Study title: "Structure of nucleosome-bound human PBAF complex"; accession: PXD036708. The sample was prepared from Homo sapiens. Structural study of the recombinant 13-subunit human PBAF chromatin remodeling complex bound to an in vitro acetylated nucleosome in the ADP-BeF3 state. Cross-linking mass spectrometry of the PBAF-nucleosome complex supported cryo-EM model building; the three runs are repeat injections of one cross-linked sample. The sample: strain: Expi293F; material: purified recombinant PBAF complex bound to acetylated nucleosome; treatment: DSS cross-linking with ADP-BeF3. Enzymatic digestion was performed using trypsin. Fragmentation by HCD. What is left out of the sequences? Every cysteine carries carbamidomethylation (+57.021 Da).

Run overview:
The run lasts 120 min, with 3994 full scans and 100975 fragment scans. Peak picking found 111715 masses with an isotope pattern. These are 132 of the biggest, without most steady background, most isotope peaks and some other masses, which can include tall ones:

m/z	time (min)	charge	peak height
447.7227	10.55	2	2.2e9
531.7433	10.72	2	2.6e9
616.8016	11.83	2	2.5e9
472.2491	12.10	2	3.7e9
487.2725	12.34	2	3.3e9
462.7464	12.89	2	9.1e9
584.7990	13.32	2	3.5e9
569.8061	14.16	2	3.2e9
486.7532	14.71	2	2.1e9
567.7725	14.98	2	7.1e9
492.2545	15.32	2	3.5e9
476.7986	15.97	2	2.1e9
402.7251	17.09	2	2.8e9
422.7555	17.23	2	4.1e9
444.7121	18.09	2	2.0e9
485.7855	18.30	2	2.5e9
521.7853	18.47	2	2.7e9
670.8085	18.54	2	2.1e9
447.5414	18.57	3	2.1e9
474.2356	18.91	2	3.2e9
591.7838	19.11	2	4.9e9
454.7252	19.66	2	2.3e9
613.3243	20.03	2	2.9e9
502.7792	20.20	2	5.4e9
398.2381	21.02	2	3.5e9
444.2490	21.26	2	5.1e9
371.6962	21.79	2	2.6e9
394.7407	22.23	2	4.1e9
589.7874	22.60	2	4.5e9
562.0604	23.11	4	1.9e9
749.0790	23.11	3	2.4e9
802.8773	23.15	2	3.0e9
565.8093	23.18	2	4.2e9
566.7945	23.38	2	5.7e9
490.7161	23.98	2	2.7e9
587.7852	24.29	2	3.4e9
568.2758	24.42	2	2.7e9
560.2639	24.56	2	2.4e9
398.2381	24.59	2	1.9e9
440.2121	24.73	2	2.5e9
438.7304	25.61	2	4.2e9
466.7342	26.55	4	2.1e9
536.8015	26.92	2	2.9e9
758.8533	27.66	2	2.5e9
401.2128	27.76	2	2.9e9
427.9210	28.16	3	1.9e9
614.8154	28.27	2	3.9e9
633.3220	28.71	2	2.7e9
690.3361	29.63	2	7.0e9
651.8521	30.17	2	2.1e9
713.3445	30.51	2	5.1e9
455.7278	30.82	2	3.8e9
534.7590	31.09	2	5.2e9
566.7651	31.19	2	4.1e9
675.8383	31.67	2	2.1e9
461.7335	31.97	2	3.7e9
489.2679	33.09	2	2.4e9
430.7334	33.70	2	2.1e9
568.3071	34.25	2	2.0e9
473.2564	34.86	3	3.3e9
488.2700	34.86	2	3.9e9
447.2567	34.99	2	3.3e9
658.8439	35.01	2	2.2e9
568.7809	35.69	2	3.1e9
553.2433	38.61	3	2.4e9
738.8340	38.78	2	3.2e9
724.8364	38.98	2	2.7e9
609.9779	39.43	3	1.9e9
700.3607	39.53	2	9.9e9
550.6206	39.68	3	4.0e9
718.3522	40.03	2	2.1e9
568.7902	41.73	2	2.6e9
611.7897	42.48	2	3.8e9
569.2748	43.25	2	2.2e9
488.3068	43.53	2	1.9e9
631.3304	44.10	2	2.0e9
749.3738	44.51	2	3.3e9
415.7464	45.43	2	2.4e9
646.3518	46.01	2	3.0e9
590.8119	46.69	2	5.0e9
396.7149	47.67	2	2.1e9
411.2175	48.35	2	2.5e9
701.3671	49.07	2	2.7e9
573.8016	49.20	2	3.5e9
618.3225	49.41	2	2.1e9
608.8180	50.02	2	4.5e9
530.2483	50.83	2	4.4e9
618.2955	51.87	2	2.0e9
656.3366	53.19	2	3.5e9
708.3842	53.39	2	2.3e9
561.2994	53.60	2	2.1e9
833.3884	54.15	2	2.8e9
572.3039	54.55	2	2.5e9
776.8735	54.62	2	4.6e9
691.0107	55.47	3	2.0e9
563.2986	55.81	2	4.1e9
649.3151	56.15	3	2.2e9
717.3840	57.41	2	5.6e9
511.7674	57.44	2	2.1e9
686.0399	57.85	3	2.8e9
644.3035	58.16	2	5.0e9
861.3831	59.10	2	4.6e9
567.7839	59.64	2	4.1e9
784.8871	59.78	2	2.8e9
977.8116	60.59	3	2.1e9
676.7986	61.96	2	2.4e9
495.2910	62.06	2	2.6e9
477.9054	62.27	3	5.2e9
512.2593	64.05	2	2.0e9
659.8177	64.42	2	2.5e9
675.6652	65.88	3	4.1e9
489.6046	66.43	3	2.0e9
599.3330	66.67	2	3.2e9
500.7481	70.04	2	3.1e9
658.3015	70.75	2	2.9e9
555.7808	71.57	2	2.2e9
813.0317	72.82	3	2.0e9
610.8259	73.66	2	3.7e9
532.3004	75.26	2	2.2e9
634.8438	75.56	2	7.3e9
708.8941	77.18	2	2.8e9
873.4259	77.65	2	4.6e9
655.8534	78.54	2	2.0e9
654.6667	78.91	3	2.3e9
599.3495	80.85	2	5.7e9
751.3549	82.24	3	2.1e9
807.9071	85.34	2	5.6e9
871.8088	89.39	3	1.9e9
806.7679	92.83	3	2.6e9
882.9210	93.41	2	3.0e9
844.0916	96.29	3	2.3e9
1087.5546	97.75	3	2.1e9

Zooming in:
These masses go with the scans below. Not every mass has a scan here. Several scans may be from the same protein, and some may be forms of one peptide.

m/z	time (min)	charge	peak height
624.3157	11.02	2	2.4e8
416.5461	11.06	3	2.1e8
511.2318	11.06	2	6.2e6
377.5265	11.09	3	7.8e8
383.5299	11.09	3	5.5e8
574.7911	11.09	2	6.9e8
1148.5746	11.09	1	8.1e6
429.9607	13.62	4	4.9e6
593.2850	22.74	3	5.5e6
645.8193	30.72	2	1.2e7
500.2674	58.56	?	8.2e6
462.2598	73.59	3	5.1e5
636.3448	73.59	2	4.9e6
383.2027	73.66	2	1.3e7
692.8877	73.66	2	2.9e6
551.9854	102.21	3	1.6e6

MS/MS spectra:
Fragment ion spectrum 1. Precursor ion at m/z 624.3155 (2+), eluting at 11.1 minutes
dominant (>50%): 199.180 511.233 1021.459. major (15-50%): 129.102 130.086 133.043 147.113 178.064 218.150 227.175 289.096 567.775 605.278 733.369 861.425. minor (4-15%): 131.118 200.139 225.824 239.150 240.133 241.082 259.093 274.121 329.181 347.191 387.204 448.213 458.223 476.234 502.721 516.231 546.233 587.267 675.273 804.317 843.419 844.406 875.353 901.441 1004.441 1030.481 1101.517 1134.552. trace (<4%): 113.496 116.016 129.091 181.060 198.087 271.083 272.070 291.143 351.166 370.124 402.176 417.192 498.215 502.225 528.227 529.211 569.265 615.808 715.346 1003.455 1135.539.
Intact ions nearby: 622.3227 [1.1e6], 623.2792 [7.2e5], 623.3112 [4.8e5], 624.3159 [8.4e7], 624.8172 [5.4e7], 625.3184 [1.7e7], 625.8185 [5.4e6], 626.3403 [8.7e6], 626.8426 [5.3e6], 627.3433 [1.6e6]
Peptide: IICQKEEEAK, confident
Labelled peaks: 199.180 a2; 1021.459 y8; 511.233 y8(2+); 218.150 y2; 129.102 y1-18; 567.775 y9(2+); 133.043 C(cam) immonium; 147.113 y1; 130.086 y1-17; 289.096 int CQ; 733.369 y6; 227.175 b2; 605.278 y5; 861.425 y7; 844.406 y7-17; 476.234 y4; 1004.441 y8-17; 387.204 b3; 329.181 y3-18; 1030.481 b8; 502.721 y8-17(2+); 1134.552 y9; 587.267 y5-18; 516.231 int KEEE; 347.191 y3; 546.233 int CQKE; 259.093 int EE; 274.121 int IC; 200.139 y2-18; 901.441 b7; 1101.517 b9; 843.419 y7-18; 241.082 int EE-18; 458.223 y4-18; 417.192 int CQK; 1003.455 y8-18; 502.225 y8-18(2+); 615.808 prec-17(2+)

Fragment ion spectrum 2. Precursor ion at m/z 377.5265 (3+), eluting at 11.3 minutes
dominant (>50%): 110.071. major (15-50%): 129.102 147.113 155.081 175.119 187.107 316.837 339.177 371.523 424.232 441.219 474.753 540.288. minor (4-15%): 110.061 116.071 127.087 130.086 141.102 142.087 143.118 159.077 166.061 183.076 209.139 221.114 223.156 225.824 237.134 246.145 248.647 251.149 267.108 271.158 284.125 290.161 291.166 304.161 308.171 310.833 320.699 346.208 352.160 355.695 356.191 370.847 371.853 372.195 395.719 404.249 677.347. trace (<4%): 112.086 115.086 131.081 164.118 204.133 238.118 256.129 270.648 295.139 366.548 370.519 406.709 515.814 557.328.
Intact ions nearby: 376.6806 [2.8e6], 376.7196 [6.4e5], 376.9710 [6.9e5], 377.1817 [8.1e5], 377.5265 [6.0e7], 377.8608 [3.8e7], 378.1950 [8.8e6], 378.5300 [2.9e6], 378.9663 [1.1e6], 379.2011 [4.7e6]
Peptide: (-18.01)-EATGLHVHER, likely
Labelled peaks: 110.071 H immonium; 424.232 y7(2+); 339.177 y5(2+); 155.081 a2; 441.219 y3; 540.288 y4; 175.119 y1; 474.753 y8(2+); 371.523 prec-18(3+); 316.837 y8(3+); 237.134 int HV; 183.076 b2; 209.139 int HV-28; 371.853 prec-17(3+); 304.161 y2; 251.149 int LH; 677.347 y5; 308.171 int GLH; 395.719 y6(2+); 223.156 int LH-28; 284.125 b3; 267.108 int HE; 221.114 y3(2+); 159.077 int TG; 270.648 y4(2+); 112.086 R-17 immonium; 131.081 int TG-28; 256.129 a3

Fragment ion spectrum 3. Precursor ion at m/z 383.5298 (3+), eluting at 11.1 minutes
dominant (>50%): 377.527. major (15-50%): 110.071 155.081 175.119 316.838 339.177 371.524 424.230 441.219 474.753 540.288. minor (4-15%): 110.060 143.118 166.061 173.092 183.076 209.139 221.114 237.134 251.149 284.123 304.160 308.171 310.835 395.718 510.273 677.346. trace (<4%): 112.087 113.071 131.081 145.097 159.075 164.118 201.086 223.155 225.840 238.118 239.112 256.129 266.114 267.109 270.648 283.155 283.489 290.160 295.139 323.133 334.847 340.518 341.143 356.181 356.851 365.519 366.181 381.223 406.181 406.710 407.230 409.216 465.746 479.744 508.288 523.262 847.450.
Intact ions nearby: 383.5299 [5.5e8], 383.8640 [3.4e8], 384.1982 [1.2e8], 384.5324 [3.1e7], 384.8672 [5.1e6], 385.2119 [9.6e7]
Peptide: EATGLHVHER, confident
Labelled peaks: 377.527 prec-18(3+); 110.071 H immonium; 424.230 y7(2+); 474.753 y8(2+); 339.177 y5(2+); 441.219 y3; 540.288 y4; 316.838 y8(3+); 175.119 y1; 183.076 b2-18; 173.092 a2; 395.718 y6(2+); 677.346 y5; 237.134 int HV; 308.171 int GLH; 209.139 int HV-28; 304.160 y2; 510.273 y9(2+); 284.123 b3-18; 221.114 y3(2+); 251.149 int LH; 201.086 b2; 267.109 int HE; 159.075 int TG; 465.746 y8-18(2+); 409.216 int TGLH; 270.648 y4(2+); 341.143 b4-18; 283.155 y7(3+); 523.262 y4-17; 131.081 int TG-28; 340.518 y9(3+); 223.155 int LH-28; 847.450 y7; 239.112 int HE-28; 112.087 R-17 immonium

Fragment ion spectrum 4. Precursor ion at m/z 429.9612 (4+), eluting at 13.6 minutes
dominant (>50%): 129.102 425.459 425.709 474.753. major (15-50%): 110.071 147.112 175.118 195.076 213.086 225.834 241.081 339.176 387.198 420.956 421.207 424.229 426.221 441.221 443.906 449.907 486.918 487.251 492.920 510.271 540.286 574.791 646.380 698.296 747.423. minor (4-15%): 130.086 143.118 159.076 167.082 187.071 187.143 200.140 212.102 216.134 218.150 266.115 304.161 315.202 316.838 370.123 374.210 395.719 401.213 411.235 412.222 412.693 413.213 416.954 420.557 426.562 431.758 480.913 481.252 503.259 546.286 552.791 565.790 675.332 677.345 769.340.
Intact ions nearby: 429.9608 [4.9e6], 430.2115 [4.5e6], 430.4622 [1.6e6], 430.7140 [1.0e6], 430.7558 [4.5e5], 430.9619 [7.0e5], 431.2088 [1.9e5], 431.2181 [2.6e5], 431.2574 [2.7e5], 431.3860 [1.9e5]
Peptide: EEE(-18.01)AKEATGLHVHER, unlikely; EEEAKE(-18.01)ATGLHVHER, unlikely; EE(-18.01)EAKEATGLHVHER, unlikely; E(-18.01)EEAKEATGLHVHER, unlikely
These differ only in where the modification sits.
Labelled peaks, taking the likeliest candidate: 425.459 prec-18(4+); 425.709 prec-17(4+); 474.753 y8(2+); 424.229 y7(2+); 110.071 H immonium; 241.081 b2-18; 487.251 y13(3+) isotope; 441.221 y3; 486.918 y13(3+); 175.118 y1; 540.286 y4; 449.907 y12(3+); 339.176 y5(2+); 698.296 b6; 510.271 y9(2+); 574.791 y10(2+); 677.345 y5; 370.123 b3; 304.161 y2; 395.719 y6(2+); 316.838 y8(3+); 565.790 y10-18(2+); 200.140 int AK; 769.340 b7; 159.076 int TG

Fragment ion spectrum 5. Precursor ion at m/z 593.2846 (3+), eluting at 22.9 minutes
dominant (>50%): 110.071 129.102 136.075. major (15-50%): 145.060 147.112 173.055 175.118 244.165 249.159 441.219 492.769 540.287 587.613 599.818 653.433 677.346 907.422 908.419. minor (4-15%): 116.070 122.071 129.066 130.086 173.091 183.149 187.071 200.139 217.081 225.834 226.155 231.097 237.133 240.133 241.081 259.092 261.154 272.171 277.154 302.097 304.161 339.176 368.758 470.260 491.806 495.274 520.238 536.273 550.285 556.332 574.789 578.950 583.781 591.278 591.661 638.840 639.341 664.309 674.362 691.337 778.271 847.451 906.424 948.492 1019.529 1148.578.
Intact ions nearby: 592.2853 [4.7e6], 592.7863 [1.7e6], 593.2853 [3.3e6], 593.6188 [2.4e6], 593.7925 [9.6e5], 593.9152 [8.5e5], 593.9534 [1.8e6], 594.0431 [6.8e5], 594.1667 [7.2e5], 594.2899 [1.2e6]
Compared with scan 3, the neutral mass is about 629.26 Da heavier. Shared peaks include scan 3's y1, y2, y3, y4, y5, y5(2+) and y7.
Peptide: (+43.01)-EEEAKEATGLHVHER, probable
Labelled peaks: 110.071 H immonium; 173.055 b1; 175.118 y1; 441.219 y3; 540.287 y4; 587.613 prec-17(3+); 677.346 y5; 145.060 a1; 339.176 y5(2+); 574.789 y10(2+); 639.341 y11(2+) isotope; 847.451 y7; 1019.529 y9; 1148.578 y10; 674.362 y12(2+); 638.840 y11(2+); 304.161 y2; 302.097 b2; 948.492 y8

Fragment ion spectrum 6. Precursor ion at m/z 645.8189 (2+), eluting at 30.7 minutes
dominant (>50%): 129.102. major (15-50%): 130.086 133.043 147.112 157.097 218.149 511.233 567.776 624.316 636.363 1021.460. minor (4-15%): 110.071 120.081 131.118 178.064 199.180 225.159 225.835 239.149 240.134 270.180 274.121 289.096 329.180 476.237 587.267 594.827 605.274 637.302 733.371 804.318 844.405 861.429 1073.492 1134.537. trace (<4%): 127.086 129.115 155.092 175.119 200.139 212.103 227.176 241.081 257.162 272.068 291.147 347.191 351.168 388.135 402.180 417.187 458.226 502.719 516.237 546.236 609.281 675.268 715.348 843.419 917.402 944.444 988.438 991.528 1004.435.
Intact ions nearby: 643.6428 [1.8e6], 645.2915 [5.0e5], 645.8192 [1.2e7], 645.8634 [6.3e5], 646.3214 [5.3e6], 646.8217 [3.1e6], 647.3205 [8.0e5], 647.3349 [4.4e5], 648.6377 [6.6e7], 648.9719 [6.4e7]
Relative to scan 1, this peptide measures about 43.01 Da heavier. The peaks in common include that scan's y4, y5, y6, y7, y8, y8(2+), y9 and y9(2+). Shifted by that mass: that scan's b2 to 270.180, b7 to 944.444, b8 to 1073.492.
Peptide: (+43.01)-IICQKEEEAK, probable
Labelled peaks: 129.102 a1; 157.097 b1; 147.112 y1; 567.776 y9(2+); 1021.460 y8; 218.149 y2; 130.086 y1-17; 133.043 C(cam) immonium; 511.233 y8(2+); 637.302 prec-17(2+); 733.371 y6; 289.096 int CQ; 270.180 b2; 605.274 y5; 1134.537 y9; 861.429 y7; 476.237 y4; 844.405 y7-17; 587.267 y5-18; 274.121 int IC; 329.180 y3-18; 1073.492 b8; 458.226 y4-18; 546.236 int CQKE; 1004.435 y8-17; 200.139 y2-18; 347.191 y3; 402.180 int ICQ; 388.135 int EEE; 843.419 y7-18; 417.187 int CQK; 944.444 b7; 502.719 y8-17(2+); 257.162 int QK

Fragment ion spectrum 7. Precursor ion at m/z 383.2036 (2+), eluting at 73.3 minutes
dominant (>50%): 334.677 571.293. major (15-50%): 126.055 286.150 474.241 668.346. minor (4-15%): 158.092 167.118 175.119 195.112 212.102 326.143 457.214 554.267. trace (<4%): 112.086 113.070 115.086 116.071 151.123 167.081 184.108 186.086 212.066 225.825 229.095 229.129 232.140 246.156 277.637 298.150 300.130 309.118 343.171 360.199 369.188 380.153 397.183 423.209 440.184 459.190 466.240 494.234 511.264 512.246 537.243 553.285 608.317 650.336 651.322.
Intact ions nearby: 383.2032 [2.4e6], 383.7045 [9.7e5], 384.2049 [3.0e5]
Peptide: PPPNNAR, confident
Labelled peaks: 334.677 y6(2+); 571.293 y5; 668.346 y6; 286.150 y5(2+); 474.241 y4; 175.119 y1; 195.112 b2; 167.118 a2; 212.102 int PN; 554.267 y5-17; 326.143 int PNN; 457.214 y4-17; 158.092 y1-17; 360.199 y3; 651.322 y6-17; 397.183 int PNNA; 343.171 y3-17; 246.156 y2; 229.129 y2-17; 277.637 y5-17(2+); 229.095 int NN; 112.086 R-17 immonium; 300.130 int NNA; 494.234 int PPNNA; 184.108 int PN-28; 186.086 int NA

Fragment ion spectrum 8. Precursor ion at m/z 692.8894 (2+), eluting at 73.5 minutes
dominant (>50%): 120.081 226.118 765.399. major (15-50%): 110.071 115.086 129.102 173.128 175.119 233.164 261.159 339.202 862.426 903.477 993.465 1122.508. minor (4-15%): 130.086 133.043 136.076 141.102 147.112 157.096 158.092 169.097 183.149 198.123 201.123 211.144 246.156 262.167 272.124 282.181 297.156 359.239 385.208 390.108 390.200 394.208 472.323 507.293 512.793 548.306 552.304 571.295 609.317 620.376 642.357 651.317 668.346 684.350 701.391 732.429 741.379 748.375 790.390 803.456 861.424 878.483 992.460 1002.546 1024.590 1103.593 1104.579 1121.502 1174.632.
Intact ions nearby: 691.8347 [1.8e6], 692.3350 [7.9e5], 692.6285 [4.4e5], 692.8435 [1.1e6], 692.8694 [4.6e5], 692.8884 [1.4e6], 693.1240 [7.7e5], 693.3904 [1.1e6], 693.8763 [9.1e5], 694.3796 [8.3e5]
Compared with scan 7, the neutral mass is about 619.37 Da heavier. The two peak together, so the shorter may have broken off the longer in the ion source. Shared peaks include scan 7's y1, y2, y5 and y6.
Peptide: LPAPQIPPPNNAR, confident
Labelled peaks: 765.399 y7; 175.119 y1; 339.202 int PQI; 211.144 b2; 183.149 a2; 668.346 y6; 246.156 y2; 1103.593 y10; 620.376 b6; 748.375 y7-17; 878.483 y8; 552.304 y10(2+); 507.293 b5; 1174.632 y11; 651.317 y6-17; 297.156 int APQ; 158.092 y1-17; 571.295 y5; 282.181 b3; 394.208 int PAPQ

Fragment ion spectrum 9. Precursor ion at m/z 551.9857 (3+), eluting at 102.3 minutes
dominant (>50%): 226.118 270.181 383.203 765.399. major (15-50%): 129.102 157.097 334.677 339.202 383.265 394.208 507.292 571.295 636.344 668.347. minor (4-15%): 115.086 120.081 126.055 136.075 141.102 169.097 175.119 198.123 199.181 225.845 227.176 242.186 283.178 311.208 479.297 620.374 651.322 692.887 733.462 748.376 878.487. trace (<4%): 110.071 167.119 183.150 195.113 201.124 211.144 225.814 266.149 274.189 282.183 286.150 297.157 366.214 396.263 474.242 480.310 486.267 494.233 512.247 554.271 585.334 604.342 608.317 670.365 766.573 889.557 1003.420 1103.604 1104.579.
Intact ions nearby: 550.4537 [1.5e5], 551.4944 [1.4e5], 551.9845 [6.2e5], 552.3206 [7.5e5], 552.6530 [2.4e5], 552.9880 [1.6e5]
Against scan 8, this peptide measures about 269.17 Da heavier. Recurring here: scan 8's y1, y5, y6, y7, y8 and y10. Moved by the same mass: that scan's b6 to 889.557 (b8 here).
Peptide: (+43.01)-LILPAPQIPPPNNAR, probable
Labelled peaks: 765.399 y7; 270.181 b2; 383.203 y7(2+); 226.118 int PQ; 157.097 b1; 129.102 a1; 668.347 y6; 636.344 y12(2+); 507.292 int PAPQI; 394.208 int PAPQ; 571.295 y5; 339.202 int PQI; 334.677 y6(2+); 383.265 b3; 692.887 y13(2+); 169.097 int PA; 198.123 int PQ-28; 175.119 y1; 199.181 int IL-28; 878.487 y8; 227.176 int IL; 242.186 a2; 748.376 y7-17; 141.102 int PA-28; 651.322 y6-17; 286.150 y5(2+); 195.113 int PP; 604.342 int PAPQIP; 1103.604 y10; 183.150 int LP-28; 889.557 b8; 494.233 int PPNNA; 167.119 int PP-28; 211.144 int LP; 554.271 y5-17; 474.242 y4; 282.183 int LPA; 297.157 int APQ; 266.149 int PAP

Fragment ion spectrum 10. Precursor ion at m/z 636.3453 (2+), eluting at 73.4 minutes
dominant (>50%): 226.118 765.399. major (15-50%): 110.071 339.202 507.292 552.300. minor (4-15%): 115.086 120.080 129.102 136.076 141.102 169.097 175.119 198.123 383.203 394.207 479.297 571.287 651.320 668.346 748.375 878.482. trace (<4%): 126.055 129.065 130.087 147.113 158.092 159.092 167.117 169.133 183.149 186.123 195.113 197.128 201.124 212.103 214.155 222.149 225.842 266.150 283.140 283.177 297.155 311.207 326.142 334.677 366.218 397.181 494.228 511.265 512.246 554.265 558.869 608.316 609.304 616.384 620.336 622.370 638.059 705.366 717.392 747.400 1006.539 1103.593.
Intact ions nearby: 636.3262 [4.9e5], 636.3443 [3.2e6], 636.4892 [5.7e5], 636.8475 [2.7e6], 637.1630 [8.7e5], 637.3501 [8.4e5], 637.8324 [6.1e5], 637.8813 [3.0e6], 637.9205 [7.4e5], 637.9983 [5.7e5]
Compared with scan 8, the neutral mass is about 113.09 Da lighter. Shared peaks include scan 8's y1, y6, y7, y8, y10 and y10(2+). Moved by the same mass: scan 8's b3 to 169.097 (b2 here), b5 to 394.207 (b4 here), b6 to 507.292 (b5 here).
Peptide: PAPQIPPPNNAR, confident
Labelled peaks: 765.399 y7; 226.118 int PQ; 552.300 y10(2+); 507.292 b5; 339.202 int PQI; 668.346 y6; 394.207 b4; 169.097 b2; 878.482 y8; 141.102 a2; 198.123 int PQ-28; 175.119 y1; 383.203 y7(2+); 651.320 y6-17; 748.375 y7-17; 479.297 a5; 297.155 int APQ; 1103.593 y10; 195.113 int PP; 212.103 int PN; 266.150 b3; 334.677 y6(2+); 1006.539 y9; 554.265 y5-17; 158.092 y1-17; 167.117 int PP-28; 397.181 int PNNA

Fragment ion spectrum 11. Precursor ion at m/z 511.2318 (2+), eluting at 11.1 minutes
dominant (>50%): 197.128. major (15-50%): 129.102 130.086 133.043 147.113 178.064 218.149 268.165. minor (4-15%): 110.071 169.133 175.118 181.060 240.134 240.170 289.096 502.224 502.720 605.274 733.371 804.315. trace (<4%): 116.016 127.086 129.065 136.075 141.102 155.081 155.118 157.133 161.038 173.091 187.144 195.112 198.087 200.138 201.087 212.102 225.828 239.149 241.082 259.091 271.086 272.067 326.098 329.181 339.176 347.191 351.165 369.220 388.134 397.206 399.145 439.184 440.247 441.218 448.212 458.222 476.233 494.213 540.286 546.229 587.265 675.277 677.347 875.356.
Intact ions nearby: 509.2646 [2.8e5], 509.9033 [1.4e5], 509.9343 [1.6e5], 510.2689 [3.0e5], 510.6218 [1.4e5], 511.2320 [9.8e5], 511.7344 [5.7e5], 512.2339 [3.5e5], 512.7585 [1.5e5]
Compared with scan 1, the neutral mass is about 226.17 Da lighter. Recurring here: scan 1's y1, y2, y3, y4, y5 and y6. Shifted by that mass: scan 1's b7 to 675.277 (b5 here), b8 to 804.315 (b6 here), b9 to 875.356 (b7 here).
Peptide: CQKEEEAK, confident
Labelled peaks: 129.102 y1-18; 147.113 y1; 130.086 y1-17; 218.149 y2; 133.043 a1; 502.720 prec-17(2+); 733.371 y6; 502.224 prec-18(2+); 289.096 b2; 605.274 y5; 804.315 b6; 329.181 y3-18; 476.233 y4; 587.265 y5-18; 200.138 y2-18; 347.191 y3; 546.229 b4; 458.222 y4-18; 272.067 b2-17; 675.277 b5; 875.356 b7; 271.086 b2-18; 388.134 int EEE

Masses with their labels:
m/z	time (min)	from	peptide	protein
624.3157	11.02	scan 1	IICQKEEEAK	ARID2
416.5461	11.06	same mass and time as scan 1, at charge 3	IICQKEEEAK	ARID2
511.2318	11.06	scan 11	CQKEEEAK	ARID2
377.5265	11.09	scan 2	(-18.01)-EATGLHVHER (uncertain)	ARID2, if the peptide is right
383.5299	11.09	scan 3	EATGLHVHER	ARID2
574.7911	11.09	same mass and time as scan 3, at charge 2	EATGLHVHER	ARID2
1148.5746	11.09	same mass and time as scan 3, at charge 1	EATGLHVHER	ARID2
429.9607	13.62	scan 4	EEE(-18.01)AKEATGLHVHER (site uncertain)	ARID2
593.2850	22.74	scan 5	(+43.01)-EEEAKEATGLHVHER	ARID2
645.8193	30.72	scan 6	(+43.01)-IICQKEEEAK	ARID2
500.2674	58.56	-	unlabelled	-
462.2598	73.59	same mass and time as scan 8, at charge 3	LPAPQIPPPNNAR	ARID2
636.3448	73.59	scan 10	PAPQIPPPNNAR	ARID2
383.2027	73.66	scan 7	PPPNNAR	ARID2
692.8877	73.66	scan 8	LPAPQIPPPNNAR	ARID2
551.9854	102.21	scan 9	(+43.01)-LILPAPQIPPPNNAR	ARID2

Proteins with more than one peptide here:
- Scans 1, 3, 4, 5, 6, 7, 8, 9, 10 and 11: 8 peptides of AT-rich interactive domain-containing protein 2 (ARID2, Q68CP9). These scans cover residues 1077-1091 and 1242-1261 of its 1835 residues. Scan 2 may belong here too.